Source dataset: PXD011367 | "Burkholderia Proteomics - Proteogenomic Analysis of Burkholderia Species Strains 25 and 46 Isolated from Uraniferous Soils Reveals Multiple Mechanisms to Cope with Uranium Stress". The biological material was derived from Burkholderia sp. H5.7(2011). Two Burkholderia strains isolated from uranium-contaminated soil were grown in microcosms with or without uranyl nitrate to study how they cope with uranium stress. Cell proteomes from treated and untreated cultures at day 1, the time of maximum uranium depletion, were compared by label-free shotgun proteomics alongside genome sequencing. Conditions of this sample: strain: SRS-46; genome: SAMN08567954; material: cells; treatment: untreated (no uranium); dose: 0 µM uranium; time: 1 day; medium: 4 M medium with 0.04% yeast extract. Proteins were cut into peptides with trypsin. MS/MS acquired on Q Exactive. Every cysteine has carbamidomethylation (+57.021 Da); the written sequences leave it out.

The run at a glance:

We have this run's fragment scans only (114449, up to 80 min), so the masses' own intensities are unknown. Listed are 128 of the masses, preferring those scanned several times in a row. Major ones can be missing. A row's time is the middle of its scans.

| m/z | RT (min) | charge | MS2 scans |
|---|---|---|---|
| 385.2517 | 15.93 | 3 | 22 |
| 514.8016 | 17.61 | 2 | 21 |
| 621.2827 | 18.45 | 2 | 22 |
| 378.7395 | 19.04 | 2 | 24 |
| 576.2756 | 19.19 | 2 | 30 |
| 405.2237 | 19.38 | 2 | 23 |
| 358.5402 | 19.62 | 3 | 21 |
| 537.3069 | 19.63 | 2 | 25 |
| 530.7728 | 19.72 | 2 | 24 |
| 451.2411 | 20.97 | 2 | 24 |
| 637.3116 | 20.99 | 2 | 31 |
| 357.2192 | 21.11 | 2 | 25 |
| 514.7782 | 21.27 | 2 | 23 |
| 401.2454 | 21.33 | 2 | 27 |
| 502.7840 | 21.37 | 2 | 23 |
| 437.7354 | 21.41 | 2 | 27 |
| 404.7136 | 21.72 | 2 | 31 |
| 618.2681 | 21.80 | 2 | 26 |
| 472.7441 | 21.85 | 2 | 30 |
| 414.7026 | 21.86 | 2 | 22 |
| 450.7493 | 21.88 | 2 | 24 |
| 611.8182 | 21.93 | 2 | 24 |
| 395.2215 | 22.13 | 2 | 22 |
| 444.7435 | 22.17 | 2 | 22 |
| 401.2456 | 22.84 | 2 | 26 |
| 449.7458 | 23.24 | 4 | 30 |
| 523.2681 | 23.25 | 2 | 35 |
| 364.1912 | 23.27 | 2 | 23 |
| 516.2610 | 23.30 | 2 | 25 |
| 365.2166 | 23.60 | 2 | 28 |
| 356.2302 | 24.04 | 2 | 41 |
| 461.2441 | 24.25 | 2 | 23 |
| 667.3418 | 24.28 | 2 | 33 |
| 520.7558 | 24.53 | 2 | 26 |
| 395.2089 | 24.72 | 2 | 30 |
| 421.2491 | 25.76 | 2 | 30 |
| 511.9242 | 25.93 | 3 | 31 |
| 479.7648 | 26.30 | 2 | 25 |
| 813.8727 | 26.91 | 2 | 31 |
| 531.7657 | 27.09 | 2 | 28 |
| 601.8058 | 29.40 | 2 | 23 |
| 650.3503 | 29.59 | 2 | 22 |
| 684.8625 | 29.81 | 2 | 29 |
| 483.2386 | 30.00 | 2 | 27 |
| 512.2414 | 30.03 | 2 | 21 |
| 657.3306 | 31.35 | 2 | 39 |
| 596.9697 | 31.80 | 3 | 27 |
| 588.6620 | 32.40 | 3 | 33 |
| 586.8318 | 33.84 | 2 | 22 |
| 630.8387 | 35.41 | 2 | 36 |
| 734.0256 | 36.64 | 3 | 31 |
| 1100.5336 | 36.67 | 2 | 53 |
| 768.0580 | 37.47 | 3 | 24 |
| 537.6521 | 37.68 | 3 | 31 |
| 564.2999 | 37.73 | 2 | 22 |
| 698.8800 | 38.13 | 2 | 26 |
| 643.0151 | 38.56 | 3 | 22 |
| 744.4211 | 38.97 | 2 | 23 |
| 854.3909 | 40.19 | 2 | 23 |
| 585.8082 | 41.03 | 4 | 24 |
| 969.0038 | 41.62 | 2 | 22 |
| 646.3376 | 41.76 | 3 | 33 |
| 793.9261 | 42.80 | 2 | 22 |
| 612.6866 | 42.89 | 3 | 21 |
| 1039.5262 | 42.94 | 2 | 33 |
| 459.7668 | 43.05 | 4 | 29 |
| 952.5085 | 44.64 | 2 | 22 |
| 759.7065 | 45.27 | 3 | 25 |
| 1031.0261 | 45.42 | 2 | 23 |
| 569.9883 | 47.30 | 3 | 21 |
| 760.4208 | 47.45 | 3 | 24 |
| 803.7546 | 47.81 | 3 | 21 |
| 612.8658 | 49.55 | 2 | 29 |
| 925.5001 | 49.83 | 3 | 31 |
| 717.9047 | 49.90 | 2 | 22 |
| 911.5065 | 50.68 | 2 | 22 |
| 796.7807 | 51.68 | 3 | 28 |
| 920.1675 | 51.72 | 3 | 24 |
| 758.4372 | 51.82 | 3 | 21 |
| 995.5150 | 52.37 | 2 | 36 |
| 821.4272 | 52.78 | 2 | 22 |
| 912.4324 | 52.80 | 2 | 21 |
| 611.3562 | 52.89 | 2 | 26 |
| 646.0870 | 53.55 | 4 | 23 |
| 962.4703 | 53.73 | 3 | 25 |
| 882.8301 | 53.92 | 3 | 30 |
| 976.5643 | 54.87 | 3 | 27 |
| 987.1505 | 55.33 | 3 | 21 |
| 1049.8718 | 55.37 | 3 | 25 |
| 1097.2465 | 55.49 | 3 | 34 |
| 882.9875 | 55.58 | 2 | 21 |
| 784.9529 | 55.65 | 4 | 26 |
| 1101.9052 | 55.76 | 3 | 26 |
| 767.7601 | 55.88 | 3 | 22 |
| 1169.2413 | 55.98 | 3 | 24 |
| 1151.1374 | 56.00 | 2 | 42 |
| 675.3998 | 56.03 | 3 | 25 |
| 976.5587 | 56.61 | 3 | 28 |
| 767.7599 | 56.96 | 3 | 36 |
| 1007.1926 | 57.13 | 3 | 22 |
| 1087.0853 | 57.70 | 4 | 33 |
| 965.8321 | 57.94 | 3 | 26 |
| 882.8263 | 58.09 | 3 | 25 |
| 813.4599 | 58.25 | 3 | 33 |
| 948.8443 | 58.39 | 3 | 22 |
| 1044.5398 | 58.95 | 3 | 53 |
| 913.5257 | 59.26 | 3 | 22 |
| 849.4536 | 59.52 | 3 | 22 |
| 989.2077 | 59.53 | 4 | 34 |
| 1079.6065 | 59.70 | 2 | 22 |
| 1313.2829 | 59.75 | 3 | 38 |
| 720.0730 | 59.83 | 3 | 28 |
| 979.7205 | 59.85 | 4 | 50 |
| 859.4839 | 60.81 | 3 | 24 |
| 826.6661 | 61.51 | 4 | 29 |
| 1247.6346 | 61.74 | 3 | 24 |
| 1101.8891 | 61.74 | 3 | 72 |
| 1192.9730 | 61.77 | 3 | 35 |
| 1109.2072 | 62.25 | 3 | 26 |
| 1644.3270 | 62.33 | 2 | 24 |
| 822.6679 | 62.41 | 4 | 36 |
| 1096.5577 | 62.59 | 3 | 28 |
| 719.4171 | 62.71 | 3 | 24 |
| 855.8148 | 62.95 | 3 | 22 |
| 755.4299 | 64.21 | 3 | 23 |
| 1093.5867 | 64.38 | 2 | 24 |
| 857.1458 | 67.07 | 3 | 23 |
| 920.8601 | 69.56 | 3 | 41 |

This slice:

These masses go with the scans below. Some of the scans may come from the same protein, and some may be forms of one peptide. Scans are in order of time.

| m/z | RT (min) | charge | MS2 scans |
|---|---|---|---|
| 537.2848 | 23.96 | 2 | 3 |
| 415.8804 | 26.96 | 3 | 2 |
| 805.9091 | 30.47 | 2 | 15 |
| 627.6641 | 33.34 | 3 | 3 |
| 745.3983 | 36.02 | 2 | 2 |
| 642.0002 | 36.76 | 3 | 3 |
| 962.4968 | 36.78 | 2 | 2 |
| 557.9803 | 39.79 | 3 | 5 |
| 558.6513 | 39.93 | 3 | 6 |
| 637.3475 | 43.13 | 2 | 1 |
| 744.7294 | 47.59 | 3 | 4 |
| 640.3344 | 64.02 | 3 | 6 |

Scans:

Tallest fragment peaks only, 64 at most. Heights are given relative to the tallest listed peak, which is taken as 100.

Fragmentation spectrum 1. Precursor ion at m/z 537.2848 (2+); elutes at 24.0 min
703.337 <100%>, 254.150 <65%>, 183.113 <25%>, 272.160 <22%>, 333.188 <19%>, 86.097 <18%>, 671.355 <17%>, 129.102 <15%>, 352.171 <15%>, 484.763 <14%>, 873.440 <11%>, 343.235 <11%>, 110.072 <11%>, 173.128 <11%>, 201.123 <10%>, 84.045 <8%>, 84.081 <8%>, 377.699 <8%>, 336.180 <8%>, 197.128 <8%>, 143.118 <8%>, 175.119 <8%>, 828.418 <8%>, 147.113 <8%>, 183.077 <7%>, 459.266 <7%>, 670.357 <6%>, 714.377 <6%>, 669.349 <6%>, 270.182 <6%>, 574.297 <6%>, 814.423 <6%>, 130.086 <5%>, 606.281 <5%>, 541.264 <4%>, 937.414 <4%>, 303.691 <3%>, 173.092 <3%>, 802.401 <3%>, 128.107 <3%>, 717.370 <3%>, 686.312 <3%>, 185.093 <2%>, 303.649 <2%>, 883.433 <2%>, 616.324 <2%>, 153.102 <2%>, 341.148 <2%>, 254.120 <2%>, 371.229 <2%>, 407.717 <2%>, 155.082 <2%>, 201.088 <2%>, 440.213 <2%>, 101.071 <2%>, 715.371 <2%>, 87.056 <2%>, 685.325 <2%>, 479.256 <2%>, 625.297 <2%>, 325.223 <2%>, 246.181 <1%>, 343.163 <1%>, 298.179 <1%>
Fragment ions:
y1 +R: 175.12
y3 +GT: 333.19
y6 +GTD: 606.28
y6(2+): 303.65
y7 +P: 703.34
y7(2+): 352.17
y8 +V: 802.40
y9 +A: 873.44
b2 +VT: 201.12
b3 +A: 272.16
b4 +V: 371.23
y7-18: 685.33
y7-17: 686.31
y7-18(2+): 343.16
b2-18: 183.11
b3-18: 254.15
a2: 173.13
a4: 343.24
int PG: 155.08
int TA: 173.09
int VP: 197.13
Top candidate: VTAVPGTDGTR
Probability: 99%
Alternatives: none close
From: VOC family protein (DPR02_38610, A0AAQ0JFS4, Burkholderia cepacia)

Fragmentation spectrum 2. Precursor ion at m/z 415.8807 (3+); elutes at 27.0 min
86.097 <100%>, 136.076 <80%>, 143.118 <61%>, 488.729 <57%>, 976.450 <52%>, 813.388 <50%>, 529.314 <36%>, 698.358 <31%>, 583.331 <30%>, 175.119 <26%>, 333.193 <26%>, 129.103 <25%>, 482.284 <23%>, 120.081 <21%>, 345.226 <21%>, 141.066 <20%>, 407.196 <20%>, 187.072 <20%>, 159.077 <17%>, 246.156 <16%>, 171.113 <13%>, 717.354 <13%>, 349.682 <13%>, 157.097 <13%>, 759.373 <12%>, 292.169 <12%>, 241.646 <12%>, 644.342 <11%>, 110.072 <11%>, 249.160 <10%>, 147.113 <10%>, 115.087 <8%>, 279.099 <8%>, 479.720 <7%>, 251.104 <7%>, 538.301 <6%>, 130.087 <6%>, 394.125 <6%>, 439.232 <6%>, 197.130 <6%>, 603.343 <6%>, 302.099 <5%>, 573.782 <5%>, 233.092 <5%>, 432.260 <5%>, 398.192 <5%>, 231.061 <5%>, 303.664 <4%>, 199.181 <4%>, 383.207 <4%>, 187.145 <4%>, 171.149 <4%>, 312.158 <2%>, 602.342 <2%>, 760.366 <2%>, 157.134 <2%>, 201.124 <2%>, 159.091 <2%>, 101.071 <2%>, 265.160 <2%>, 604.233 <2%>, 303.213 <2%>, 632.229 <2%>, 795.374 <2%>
Fragment ions:
y1 +R: 175.12
y2 +A: 246.16
y3 +V: 345.23
y4 +H: 482.28
y4(2+): 241.65
y5 +T: 583.33
y5(2+): 292.17
y6 +D: 698.36
y6(2+): 349.68
y7 +D: 813.39
y7(2+): 407.20
y8 +Y: 976.45
y8(2+): 488.73
y10(2+) +GI: 573.78
b2 +VG: 157.10
y7-18: 795.37
y7-18(2+): 398.19
y8-18(2+): 479.72
a2: 129.10
int GI-28: 143.12
int GI: 171.11
int DD: 231.06
int YD-28: 251.10
int YD: 279.10
int YDD: 394.13
imm L/I: 86.10
imm H: 110.07
imm Y: 136.08
Top candidate: VGIYDDTHVAR
Probability: 99%
Alternatives: none close
From: MerR family transcriptional regulator (CO711_26755, A0ABM6P1N2, Burkholderia cepacia)

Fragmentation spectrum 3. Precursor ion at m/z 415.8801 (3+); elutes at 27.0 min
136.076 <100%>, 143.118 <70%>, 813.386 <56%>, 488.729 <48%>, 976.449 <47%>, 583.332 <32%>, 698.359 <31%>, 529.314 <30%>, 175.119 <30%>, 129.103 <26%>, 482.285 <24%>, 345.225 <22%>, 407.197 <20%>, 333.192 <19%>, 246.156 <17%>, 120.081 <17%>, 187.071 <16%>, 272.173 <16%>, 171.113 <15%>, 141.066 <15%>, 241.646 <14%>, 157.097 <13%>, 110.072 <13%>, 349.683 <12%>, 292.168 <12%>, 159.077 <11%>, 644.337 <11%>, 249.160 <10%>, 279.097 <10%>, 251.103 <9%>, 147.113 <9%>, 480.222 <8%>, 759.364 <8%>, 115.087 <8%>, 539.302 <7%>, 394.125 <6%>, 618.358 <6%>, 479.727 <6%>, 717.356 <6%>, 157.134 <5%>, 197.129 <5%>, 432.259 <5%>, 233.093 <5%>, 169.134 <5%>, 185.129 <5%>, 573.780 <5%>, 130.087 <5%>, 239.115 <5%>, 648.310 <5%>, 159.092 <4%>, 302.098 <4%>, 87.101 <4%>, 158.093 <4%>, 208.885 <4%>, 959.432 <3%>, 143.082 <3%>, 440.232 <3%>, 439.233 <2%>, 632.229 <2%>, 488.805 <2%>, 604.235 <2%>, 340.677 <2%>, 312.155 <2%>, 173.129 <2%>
Same precursor as scan 2 and at about the same time. Recurring here: scan 2's y5(2+), y6, y6(2+), y7, y7(2+), y8, y8(2+) and y10(2+).
Fragment ions:
y1 +R: 175.12
y2 +A: 246.16
y3 +V: 345.23
y4 +H: 482.29
y4(2+): 241.65
y5 +T: 583.33
y5(2+): 292.17
y6 +D: 698.36
y6(2+): 349.68
y7 +D: 813.39
y7(2+): 407.20
y8 +Y: 976.45
y8(2+): 488.73
y10(2+) +GI: 573.78
b2 +VG: 157.10
y1-17: 158.09
y6-18(2+): 340.68
y8-18(2+): 479.73
a2: 129.10
int GI-28: 143.12
int GI: 171.11
int TH: 239.12
int YD-28: 251.10
int YD: 279.10
int YDD: 394.13
imm H: 110.07
imm Y: 136.08
Top candidate: VGIYDDTHVAR
Probability: 99%
Alternatives: none close
From: MerR family transcriptional regulator (CO711_26755, A0ABM6P1N2, Burkholderia cepacia)

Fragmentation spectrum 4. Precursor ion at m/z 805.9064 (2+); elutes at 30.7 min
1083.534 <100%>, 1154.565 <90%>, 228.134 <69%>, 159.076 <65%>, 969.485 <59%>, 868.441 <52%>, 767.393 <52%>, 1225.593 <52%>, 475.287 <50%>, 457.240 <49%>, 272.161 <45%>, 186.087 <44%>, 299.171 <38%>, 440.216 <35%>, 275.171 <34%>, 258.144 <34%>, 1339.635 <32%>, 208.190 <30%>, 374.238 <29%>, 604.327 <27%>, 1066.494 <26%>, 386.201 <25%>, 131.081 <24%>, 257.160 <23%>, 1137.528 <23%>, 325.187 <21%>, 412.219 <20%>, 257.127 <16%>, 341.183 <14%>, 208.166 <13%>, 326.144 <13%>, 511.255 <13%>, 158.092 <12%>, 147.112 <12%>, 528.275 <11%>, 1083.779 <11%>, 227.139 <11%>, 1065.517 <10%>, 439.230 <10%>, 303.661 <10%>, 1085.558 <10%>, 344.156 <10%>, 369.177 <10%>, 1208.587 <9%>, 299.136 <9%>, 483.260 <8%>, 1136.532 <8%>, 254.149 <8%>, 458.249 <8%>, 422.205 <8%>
Fragment ions:
y1 +K: 147.11
y2 +Q: 275.17
y3 +V: 374.24
y4 +T: 475.29
y5 +E: 604.33
y6 +Y: 767.39
y7 +T: 868.44
y8 +T: 969.49
y9 +N: 1083.53
y10 +A: 1154.57
y11 +A: 1225.59
y12 +N: 1339.64
b2 +SA: 159.08
b3 +L: 272.16
b4 +N: 386.20
b5 +A: 457.24
b6 +A: 528.28
b11: 1136.53
y2-18: 257.16
y2-17: 258.14
y9-18: 1065.52
y9-17: 1066.49
y10-17: 1137.53
y11-17: 1208.59
b3-18: 254.15
b4-17: 369.18
b5-18: 439.23
b5-17: 440.22
b6-17: 511.26
a2: 131.08
int NA-28: 158.09
int NA: 186.09
int LN: 228.13
int ALN: 299.17
Top candidate: SALNAANTTYETVQK
Probability: 99%
Alternatives: none close
From: Phasin (PHA-granule associated protein) (VL15_23155, A0A0J5WHF0, Burkholderia cepacia)

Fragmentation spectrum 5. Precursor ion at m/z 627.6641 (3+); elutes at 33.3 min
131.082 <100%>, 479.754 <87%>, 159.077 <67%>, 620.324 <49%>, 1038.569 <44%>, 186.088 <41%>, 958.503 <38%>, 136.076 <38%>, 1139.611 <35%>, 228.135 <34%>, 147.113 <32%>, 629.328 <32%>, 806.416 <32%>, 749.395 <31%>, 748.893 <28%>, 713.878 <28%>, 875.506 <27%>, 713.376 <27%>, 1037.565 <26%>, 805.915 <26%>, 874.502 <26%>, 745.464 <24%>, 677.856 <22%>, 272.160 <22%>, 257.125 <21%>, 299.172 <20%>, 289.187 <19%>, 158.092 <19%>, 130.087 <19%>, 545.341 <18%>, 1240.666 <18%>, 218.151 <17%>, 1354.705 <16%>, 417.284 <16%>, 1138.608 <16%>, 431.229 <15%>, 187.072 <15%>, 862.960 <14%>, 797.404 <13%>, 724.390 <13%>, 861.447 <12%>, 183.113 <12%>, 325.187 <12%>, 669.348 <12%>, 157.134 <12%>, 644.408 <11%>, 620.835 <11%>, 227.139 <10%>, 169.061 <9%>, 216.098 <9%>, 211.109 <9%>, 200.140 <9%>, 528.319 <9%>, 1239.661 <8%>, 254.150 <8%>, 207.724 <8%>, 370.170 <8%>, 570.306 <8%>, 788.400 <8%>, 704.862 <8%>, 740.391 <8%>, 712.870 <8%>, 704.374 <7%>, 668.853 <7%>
Against scan 4, this peptide measures about 270.17 Da heavier. Shared peaks include that scan's b2, b3 and y1. Moved by the same mass: scan 4's y2 to 545.34 (y5 here), y3 to 644.41 (y6 here), y4 to 745.46 (y7 here), y5 to 874.50 (y8 here), y6 to 1037.57 (y9 here).
Fragment ions:
y1 +K: 147.11
y2 +A: 218.15
y3 +A: 289.19
y4 +K: 417.28
y5 +Q: 545.34
y6 +V: 644.41
y7 +T: 745.46
y8 +E: 874.50
y9 +Y: 1037.57
y10 +T: 1138.61
y11 +T: 1239.66
y13(2+) +AN: 712.87
b2 +SA: 159.08
b3 +L: 272.16
y1-17: 130.09
y2-18: 200.14
y5-17: 528.32
b3-18: 254.15
a2: 131.08
int NAA: 257.13
int ALN: 299.17
imm Y: 136.08
y8 M+1: 875.51
Top candidate: SALNAANTTYETVQKAAK
Probability: 99%
Alternatives: none close
From: Phasin (PHA-granule associated protein) (VL15_23155, A0A0J5WHF0, Burkholderia cepacia)

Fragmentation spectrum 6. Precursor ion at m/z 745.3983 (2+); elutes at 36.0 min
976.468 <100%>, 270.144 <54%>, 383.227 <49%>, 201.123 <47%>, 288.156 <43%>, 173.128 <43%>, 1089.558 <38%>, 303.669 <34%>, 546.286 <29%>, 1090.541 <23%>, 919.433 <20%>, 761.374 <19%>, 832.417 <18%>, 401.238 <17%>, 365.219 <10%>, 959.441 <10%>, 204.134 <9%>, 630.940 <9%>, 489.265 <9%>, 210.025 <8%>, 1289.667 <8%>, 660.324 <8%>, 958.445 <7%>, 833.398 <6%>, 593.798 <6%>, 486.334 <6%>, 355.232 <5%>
Fragment ions:
y2 +GK: 204.13
y5 +PST: 489.27
y6 +G: 546.29
y7 +N: 660.32
y8 +T: 761.37
y9 +A: 832.42
y11 +GS: 976.47
y12 +L: 1089.56
y14 +SL: 1289.67
b2 +SL: 201.12
b3 +S: 288.16
b4 +L: 401.24
y11-18: 958.45
y11-17: 959.44
b3-18: 270.14
b4-18: 383.23
a2: 173.13
Top candidate: SLSLLGSATNGPSTGK
Probability: 99%
Alternatives: none close
From: Glycosyl hydrolase family 92 domain-containing protein (WJ68_25170, A0ABD4DVY4, Burkholderia ubonensis)

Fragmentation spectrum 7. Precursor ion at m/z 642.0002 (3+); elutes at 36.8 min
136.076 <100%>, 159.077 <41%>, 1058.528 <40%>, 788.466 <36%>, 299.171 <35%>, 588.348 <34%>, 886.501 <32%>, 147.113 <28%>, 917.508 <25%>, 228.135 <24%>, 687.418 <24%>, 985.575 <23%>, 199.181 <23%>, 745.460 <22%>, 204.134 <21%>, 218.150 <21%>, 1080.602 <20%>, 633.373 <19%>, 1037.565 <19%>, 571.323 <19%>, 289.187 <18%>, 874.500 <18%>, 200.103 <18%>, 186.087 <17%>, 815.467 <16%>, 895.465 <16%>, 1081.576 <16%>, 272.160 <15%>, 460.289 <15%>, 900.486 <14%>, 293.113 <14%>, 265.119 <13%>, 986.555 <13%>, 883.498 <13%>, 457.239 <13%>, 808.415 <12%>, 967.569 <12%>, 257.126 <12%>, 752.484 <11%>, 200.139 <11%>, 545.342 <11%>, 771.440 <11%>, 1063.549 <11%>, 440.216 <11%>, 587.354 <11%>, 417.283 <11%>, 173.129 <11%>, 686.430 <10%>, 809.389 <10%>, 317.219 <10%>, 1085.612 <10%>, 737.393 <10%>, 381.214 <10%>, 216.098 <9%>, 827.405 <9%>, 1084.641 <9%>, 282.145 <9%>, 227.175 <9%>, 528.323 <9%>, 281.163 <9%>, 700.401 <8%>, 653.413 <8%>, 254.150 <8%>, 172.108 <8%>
Compared with scan 5, this peptide measures about 43.01 Da heavier. The peaks in common include that scan's b2, b3, y1, y2 and y3. Shifted by that mass: scan 5's y4 to 460.29, y5 to 588.35, y6 to 687.42, y7 to 788.47, y8 to 917.51.
Fragment ions:
y1 +K: 147.11
y2 +A: 218.15
y3 +A: 289.19
y4 +K[Carbamyl]: 460.29
y5 +Q: 588.35
y6 +V: 687.42
y7 +T: 788.47
y8 +E: 917.51
b2 +SA: 159.08
b3 +L: 272.16
b5 +NA: 457.24
y2-18: 200.14
y5-17: 571.32
y7-17: 771.44
y8-17: 900.49
y9-17: 1063.55
b3-18: 254.15
b5-17: 440.22
b15-18(2+): 809.39
int NA: 186.09
int NT: 216.10
int LN: 228.14
int NAA: 257.13
int TY: 265.12
int YE: 293.11
int ALN: 299.17
imm Y: 136.08
Top candidate: SALNAANTTYETVQK[Carbamyl]AAK
Probability: 90%
Alternatives: none close
From: Phasin (PHA-granule associated protein) (VL15_23155, A0A0J5WHF0, Burkholderia cepacia)

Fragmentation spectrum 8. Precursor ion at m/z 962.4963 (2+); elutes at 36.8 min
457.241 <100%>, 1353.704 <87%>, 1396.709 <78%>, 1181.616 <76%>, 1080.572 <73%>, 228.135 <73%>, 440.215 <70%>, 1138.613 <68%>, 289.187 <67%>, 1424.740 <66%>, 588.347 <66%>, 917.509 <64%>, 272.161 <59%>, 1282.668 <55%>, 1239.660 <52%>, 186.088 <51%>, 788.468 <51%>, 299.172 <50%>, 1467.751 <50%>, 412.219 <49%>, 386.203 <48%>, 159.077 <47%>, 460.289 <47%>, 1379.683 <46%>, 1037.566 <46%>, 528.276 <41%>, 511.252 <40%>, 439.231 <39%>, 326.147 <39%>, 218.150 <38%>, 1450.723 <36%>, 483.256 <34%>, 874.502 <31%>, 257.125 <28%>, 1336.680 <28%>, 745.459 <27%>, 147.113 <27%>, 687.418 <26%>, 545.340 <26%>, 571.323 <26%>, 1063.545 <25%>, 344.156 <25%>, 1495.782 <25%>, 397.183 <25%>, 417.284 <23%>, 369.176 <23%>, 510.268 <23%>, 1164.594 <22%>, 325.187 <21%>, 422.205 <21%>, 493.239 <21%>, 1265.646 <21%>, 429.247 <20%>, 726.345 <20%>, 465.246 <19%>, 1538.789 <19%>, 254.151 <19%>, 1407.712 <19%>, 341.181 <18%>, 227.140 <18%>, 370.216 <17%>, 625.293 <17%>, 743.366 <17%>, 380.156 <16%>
Same neutral mass as scan 7, in a different charge state and at about the same time. Shared peaks include scan 7's y1, y2, y3, y4, y5, y6, y7 and y8.
Fragment ions:
y1 +K: 147.11
y2 +A: 218.15
y3 +A: 289.19
y4 +K[Carbamyl]: 460.29
y5 +Q: 588.35
y6 +V: 687.42
y7 +T: 788.47
y8 +E: 917.51
y9 +Y: 1080.57
y10 +T: 1181.62
y11 +T: 1282.67
y12 +N: 1396.71
y13 +A: 1467.75
y14 +A: 1538.79
b2 +SA: 159.08
b3 +L: 272.16
b4 +N: 386.20
b5 +A: 457.24
b6 +A: 528.28
b8 +NT: 743.37
y5-17: 571.32
y9-17: 1063.55
y10-17: 1164.59
y11-17: 1265.65
y12-17: 1379.68
y13-17: 1450.72
b3-18: 254.15
b4-17: 369.18
b5-18: 439.23
b5-17: 440.22
b6-18: 510.27
b6-17: 511.25
b7-17: 625.29
b8-17: 726.35
a5: 429.25
int NA: 186.09
int LN: 228.14
int NAA: 257.13
int ALN: 299.17
Top candidate: SALNAANTTYETVQK[Carbamyl]AAK
Probability: 90%
Alternatives: none close
From: Phasin (PHA-granule associated protein) (VL15_23155, A0A0J5WHF0, Burkholderia cepacia)

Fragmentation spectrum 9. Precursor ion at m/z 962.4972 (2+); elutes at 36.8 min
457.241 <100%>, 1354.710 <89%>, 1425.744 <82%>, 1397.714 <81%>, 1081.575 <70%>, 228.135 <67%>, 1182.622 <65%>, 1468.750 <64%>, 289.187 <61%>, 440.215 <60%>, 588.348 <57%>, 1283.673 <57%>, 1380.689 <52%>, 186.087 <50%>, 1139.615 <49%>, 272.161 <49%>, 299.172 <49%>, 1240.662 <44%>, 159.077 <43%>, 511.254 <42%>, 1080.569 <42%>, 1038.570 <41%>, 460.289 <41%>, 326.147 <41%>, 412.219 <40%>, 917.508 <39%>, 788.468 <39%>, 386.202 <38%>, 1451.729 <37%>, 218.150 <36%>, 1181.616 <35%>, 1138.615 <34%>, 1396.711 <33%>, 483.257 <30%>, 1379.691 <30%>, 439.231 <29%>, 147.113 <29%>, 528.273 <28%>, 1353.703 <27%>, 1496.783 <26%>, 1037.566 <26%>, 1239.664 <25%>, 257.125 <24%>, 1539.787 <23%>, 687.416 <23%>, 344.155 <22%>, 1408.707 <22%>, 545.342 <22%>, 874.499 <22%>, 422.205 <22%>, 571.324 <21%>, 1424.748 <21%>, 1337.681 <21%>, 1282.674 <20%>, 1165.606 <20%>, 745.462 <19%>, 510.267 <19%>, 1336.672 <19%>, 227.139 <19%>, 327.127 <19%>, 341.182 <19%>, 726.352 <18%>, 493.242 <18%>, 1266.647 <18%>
Same neutral mass as scan 7, in a different charge state and at about the same time. Recurring here: that scan's y1, y2, y3, y4, y5, y6, y7 and y8.
Fragment ions:
y1 +K: 147.11
y2 +A: 218.15
y3 +A: 289.19
y4 +K[Carbamyl]: 460.29
y5 +Q: 588.35
y6 +V: 687.42
y7 +T: 788.47
y8 +E: 917.51
y9 +Y: 1080.57
y10 +T: 1181.62
y11 +T: 1282.67
y12 +N: 1396.71
b2 +SA: 159.08
b3 +L: 272.16
b4 +N: 386.20
b5 +A: 457.24
b6 +A: 528.27
y5-17: 571.32
y12-17: 1379.69
b5-18: 439.23
b5-17: 440.22
b6-18: 510.27
b6-17: 511.25
int NAA: 257.13
int ALN: 299.17
Top candidate: SALNAANTTYETVQK[Carbamyl]AAK
Probability: 90%
Alternatives: none close
From: Phasin (PHA-granule associated protein) (VL15_23155, A0A0J5WHF0, Burkholderia cepacia)

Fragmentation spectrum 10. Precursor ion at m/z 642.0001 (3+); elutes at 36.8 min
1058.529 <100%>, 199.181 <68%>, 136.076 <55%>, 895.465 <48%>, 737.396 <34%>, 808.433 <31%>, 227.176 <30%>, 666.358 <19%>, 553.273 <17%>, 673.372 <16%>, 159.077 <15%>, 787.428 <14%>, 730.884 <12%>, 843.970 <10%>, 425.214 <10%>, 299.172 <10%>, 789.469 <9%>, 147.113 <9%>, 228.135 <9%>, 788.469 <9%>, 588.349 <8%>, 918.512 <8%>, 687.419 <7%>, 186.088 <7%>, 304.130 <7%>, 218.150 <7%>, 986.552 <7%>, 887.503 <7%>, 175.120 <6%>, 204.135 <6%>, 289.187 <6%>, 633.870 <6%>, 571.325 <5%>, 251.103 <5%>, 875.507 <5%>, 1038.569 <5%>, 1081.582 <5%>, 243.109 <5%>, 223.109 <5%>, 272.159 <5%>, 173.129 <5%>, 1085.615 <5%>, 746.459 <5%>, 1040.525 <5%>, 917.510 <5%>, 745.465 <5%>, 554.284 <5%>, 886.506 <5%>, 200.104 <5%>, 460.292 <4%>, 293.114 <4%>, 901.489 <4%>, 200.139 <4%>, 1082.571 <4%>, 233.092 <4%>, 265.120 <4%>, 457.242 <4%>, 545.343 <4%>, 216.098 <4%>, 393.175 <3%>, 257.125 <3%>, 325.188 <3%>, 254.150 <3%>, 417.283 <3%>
The same precursor as scan 7 and at about the same time. The peaks in common include that scan's y1, y2, y3, y4, y5, y6, y7 and y8.
Fragment ions:
y1 +K: 147.11
y2 +A: 218.15
y3 +A: 289.19
y4 +K[Carbamyl]: 460.29
y5 +Q: 588.35
y6 +V: 687.42
y7 +T: 788.47
y8 +E: 917.51
b2 +SA: 159.08
b3 +L: 272.16
b5 +NA: 457.24
y2-18: 200.14
y5-17: 571.33
b3-18: 254.15
imm Y: 136.08
Top candidate: SALNAANTTYETVQK[Carbamyl]AAK
Probability: 75%
Alternatives: another sequence or form, 25%
From: Phasin (PHA-granule associated protein) (VL15_23155, A0A0J5WHF0, Burkholderia cepacia), if the peptide is right

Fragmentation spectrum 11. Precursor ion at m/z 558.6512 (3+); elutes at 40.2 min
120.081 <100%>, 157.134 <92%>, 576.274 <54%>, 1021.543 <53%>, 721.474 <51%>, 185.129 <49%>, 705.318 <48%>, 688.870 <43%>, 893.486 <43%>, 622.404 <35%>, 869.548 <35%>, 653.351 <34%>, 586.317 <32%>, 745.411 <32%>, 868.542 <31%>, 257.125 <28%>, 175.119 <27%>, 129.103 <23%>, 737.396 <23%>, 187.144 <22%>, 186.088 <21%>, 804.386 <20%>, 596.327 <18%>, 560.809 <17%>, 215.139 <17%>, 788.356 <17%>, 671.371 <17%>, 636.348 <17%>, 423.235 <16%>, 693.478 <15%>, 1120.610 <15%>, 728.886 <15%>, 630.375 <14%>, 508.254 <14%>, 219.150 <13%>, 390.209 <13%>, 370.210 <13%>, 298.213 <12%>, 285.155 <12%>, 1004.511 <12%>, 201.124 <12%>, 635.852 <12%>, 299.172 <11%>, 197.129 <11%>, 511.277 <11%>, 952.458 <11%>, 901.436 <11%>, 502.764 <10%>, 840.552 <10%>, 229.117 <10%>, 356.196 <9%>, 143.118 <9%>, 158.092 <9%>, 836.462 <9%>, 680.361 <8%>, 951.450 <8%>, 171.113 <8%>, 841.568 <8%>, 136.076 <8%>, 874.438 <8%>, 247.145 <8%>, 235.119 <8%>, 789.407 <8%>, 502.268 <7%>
Fragment ions:
y1 +R: 175.12
y3 +TN: 390.21
y5 +GE: 576.27
y6 +E: 705.32
y7 +V: 804.39
y8 +F: 951.45
y12(2+): 653.35
b6: 622.40
b7 +V: 721.47
b8 +F: 868.54
y1-17: 158.09
a7: 693.48
a8: 840.55
parent(2+): 836.46
imm F: 120.08
b8 M+1: 869.55
y8 M+1: 952.46
Top candidate: LRPLAAVFVEGETNR as its M+2 isotope
Probability: 99%
Alternatives: none close
From: MerR family transcriptional regulator (CO711_26755, A0ABM6P1N2, Burkholderia cepacia)

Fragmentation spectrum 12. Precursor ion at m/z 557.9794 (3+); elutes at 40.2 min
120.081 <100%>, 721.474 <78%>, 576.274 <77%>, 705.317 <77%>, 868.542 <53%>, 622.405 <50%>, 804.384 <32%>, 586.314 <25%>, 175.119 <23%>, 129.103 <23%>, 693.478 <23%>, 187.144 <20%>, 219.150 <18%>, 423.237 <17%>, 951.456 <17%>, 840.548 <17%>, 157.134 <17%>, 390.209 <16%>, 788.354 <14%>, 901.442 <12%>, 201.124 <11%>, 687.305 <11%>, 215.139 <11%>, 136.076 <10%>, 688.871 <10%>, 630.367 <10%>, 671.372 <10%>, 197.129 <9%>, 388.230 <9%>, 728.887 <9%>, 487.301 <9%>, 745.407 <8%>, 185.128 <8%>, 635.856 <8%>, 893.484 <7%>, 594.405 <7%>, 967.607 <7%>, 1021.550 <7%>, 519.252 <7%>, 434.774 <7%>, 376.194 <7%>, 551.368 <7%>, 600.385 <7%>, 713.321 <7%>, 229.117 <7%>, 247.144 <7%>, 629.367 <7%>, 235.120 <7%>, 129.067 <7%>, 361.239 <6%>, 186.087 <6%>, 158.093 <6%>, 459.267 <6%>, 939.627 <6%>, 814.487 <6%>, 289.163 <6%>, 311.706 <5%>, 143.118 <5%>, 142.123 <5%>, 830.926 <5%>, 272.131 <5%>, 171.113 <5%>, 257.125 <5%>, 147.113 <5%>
Fragment ions:
y1 +R: 175.12
y2 +N: 289.16
y3 +T: 390.21
y4 +E: 519.25
y5 +G: 576.27
y6 +E: 705.32
y7 +V: 804.38
y8 +F: 951.46
b5: 551.37
b6 +A: 622.41
b6(2+): 311.71
b7 +V: 721.47
b7(2+): 361.24
b8 +F: 868.54
b8(2+): 434.77
b9 +V: 967.61
y1-17: 158.09
y6-18: 687.31
a6: 594.41
a7: 693.48
a8: 840.55
int AV-28: 143.12
int LA-28: 157.13
int AV: 171.11
int LA: 185.13
int VE-28: 201.12
int VF-28: 219.15
int VE: 229.12
int VF: 247.14
imm F: 120.08
Top candidate: LRPLAAVFVEGETNR
Probability: 99%
Alternatives: none close
From: MerR family transcriptional regulator (CO711_26755, A0ABM6P1N2, Burkholderia cepacia)

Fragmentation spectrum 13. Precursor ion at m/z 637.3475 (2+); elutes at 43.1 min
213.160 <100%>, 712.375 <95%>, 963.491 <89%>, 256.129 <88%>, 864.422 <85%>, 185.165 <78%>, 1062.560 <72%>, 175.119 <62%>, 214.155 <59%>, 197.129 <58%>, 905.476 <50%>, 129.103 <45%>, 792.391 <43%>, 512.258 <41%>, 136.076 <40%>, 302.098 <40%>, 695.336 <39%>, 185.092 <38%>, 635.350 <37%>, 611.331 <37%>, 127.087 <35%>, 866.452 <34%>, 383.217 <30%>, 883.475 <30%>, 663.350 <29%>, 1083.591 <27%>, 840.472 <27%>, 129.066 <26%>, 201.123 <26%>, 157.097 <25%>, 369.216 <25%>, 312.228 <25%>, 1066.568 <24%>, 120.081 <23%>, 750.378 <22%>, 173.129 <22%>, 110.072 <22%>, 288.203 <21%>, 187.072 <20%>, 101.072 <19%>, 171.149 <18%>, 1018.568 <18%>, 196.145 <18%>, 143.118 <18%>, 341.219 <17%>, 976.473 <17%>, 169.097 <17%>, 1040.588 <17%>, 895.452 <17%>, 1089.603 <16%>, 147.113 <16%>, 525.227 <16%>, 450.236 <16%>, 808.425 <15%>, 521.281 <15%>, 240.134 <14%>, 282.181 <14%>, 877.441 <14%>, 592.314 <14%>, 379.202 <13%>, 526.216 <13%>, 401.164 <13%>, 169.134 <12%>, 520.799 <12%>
Fragment ions:
y1 +K: 147.11
y3 +MT: 379.20
y4 +A: 450.24
y5 +A: 521.28
y6 +A: 592.31
y7 +A: 663.35
y8 +E: 792.39
y9 +L: 905.48
y10 +L: 1018.57
y11 +A: 1089.60
b2 +SP: 185.09
b3 +A: 256.13
b4 +L: 369.22
b6 +LE: 611.33
y1-18: 129.10
a2: 157.10
a4: 341.22
int PAL: 282.18
Top candidate: SPALLEAAAAMTK
Probability: 99%
Alternatives: none close
From: MerR family transcriptional regulator (CO711_26755, A0ABM6P1N2, Burkholderia cepacia)
Probably mixed in: VLVVNDAFELR [z=2] - y1 175.12, b2 213.16, y2 288.20, b3 312.23, y5 635.35, y6 750.38, y7 864.42, y8 963.49, y9 1062.56

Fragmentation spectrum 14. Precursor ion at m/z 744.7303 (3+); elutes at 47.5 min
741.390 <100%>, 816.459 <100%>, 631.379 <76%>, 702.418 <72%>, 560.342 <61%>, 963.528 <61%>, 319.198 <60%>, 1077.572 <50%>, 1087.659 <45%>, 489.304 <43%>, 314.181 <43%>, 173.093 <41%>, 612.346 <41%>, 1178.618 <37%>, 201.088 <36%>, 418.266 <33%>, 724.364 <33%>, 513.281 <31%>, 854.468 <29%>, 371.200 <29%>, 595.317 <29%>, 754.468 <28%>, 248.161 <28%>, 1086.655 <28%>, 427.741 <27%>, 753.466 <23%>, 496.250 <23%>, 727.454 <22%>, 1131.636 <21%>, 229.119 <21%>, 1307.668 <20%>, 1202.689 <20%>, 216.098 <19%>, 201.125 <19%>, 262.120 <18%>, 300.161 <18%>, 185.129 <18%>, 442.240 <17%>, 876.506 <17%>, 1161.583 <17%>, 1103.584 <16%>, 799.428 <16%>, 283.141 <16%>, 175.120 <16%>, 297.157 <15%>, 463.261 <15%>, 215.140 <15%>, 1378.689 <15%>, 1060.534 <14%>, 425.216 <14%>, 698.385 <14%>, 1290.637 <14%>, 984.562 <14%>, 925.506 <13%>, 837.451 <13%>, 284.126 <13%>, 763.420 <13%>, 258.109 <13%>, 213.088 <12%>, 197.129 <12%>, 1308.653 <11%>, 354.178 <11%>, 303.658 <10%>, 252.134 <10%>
Fragment ions:
y2 +TK: 248.16
y3 +A: 319.20
y4 +V: 418.27
y5 +A: 489.30
y6 +A: 560.34
y7 +A: 631.38
y8 +A: 702.42
y9 +N: 816.46
y10 +F: 963.53
y11 +N: 1077.57
y12 +T: 1178.62
y13 +E: 1307.67
y14 +A: 1378.69
b3 +AAK[Carbamyl]: 314.18
b4 +Q: 442.24
b5 +A: 513.28
b6 +V: 612.35
b7 +E: 741.39
b7(2+): 371.20
b8 +I: 854.47
b8(2+): 427.74
b9 +A: 925.51
b9(2+): 463.26
y4-17(2+): 201.13
y9-17: 799.43
y11-17: 1060.53
y12-17: 1161.58
y13-17: 1290.64
b3-17: 297.16
b4-17: 425.22
b5-17: 496.25
b6-17: 595.32
b7-17: 724.36
b8-17: 837.45
int AT: 173.09
int IA: 185.13
int AE: 201.09
int TN: 216.10
int VE: 229.12
int NF: 262.12
Top candidate: AAK[Carbamyl]QAVEIAETNFNAAAAVATK
Probability: 80%
Alternatives: [Carbamyl]-AAKQAVEIAETNFNAAAAVATK, 10%
The doubt is over which residue is modified.
From: Phasin (PHA-granule associated protein) (VL15_23155, A0A0J5WHF0, Burkholderia cepacia)

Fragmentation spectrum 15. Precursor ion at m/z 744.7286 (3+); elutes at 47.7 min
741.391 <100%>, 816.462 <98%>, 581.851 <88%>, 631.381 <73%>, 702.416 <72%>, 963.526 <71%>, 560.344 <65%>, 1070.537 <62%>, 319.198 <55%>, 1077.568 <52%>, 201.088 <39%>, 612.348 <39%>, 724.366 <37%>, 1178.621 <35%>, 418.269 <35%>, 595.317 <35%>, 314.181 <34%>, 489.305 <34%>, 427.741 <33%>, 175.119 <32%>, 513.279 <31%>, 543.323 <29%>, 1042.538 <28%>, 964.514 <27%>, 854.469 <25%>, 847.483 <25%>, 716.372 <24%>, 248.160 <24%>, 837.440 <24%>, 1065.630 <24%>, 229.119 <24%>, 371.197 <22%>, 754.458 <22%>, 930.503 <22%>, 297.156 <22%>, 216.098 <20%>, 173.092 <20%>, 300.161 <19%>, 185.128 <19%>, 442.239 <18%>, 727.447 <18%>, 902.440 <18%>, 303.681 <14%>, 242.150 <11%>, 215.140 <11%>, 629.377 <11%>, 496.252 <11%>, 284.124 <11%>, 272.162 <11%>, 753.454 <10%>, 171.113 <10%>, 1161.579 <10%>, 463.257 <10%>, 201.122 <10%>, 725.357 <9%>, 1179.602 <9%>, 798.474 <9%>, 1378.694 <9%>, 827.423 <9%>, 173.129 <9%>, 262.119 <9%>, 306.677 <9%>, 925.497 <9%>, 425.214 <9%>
Fragment ions:
y2 +TK: 248.16
y3 +A: 319.20
y4 +V: 418.27
y5 +A: 489.31
y6 +A: 560.34
y7 +A: 631.38
y8 +A: 702.42
y9 +N: 816.46
y10 +F: 963.53
y11 +N: 1077.57
y12 +T: 1178.62
y14 +AE: 1378.69
b3 +AAK[Carbamyl]: 314.18
b4 +Q: 442.24
b5 +A: 513.28
b6 +V: 612.35
b6(2+): 306.68
b7 +E: 741.39
b7(2+): 371.20
b8 +I: 854.47
b8(2+): 427.74
b9 +A: 925.50
b9(2+): 463.26
y4-17(2+): 201.12
y6-17: 543.32
y6-17(2+): 272.16
y12-17: 1161.58
b3-17: 297.16
b4-17: 425.21
b5-17: 496.25
b6-17: 595.32
b7-17: 724.37
b8-17: 837.44
int AV: 171.11
int AT: 173.09
int IA: 185.13
int AE: 201.09
int TN: 216.10
int VE: 229.12
int AAV: 242.15
int NF: 262.12
Top candidate: AAK[Carbamyl]QAVEIAETNFNAAAAVATK
Probability: 70%
Alternatives: [Carbamyl]-AAKQAVEIAETNFNAAAAVATK, 20%
The doubt is over which residue is modified.
From: Phasin (PHA-granule associated protein) (VL15_23155, A0A0J5WHF0, Burkholderia cepacia)

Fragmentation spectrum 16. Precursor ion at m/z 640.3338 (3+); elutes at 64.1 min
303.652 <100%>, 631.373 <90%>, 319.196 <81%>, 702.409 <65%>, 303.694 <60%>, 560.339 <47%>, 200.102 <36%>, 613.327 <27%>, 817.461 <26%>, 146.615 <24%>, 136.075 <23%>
Fragment ions:
y3 +ATK: 319.20
y6 +AAV: 560.34
y7 +A: 631.37
y8 +A: 702.41
b2 +QA: 200.10
Top candidate: QAVEIAETNFNAAAAVATK
Probability: 90%
Alternatives: none close
From: Phasin (PHA-granule associated protein) (VL15_23155, A0A0J5WHF0, Burkholderia cepacia)

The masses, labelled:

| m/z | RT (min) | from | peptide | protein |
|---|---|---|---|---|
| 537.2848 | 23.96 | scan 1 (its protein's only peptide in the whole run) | VTAVPGTDGTR | VOC family protein (A0AAQ0JFS4) (rests on one peptide) |
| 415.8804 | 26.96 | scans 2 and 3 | VGIYDDTHVAR | MerR family transcriptional regulator (A0ABM6P1N2) |
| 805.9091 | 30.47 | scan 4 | SALNAANTTYETVQK | Phasin (PHA-granule associated protein) (A0A0J5WHF0) |
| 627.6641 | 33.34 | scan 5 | SALNAANTTYETVQKAAK | Phasin (PHA-granule associated protein) (A0A0J5WHF0) |
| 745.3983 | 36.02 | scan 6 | SLSLLGSATNGPSTGK | Glycosyl hydrolase family 92 domain-containing protein (A0ABD4DVY4) |
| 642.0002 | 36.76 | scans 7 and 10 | SALNAANTTYETVQK[Carbamyl]AAK | Phasin (PHA-granule associated protein) (A0A0J5WHF0) |
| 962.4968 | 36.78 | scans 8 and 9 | SALNAANTTYETVQK[Carbamyl]AAK | Phasin (PHA-granule associated protein) (A0A0J5WHF0) |
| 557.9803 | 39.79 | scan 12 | LRPLAAVFVEGETNR | MerR family transcriptional regulator (A0ABM6P1N2) |
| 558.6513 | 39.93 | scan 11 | LRPLAAVFVEGETNR as its M+2 isotope | MerR family transcriptional regulator (A0ABM6P1N2) |
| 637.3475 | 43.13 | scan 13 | SPALLEAAAAMTK | MerR family transcriptional regulator (A0ABM6P1N2) |
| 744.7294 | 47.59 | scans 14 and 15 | AAK[Carbamyl]QAVEIAETNFNAAAAVATK (site uncertain) | Phasin (PHA-granule associated protein) (A0A0J5WHF0) |
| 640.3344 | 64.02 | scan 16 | QAVEIAETNFNAAAAVATK | Phasin (PHA-granule associated protein) (A0A0J5WHF0) |

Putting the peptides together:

- Scans 2, 3, 11, 12 and 13: 3 peptides of MerR family transcriptional regulator (CO711_26755, A0ABM6P1N2, Burkholderia cepacia). These scans cover residues 54-64, 153-165 and 223-237 of its 278 residues.
- Scans 4, 5, 7, 8, 9, 14, 15 and 16: 4 peptides of Phasin (PHA-granule associated protein) (VL15_23155, A0A0J5WHF0, Burkholderia cepacia). These scans cover residues 137-173 of its 188 residues. Scan 10 may belong here too.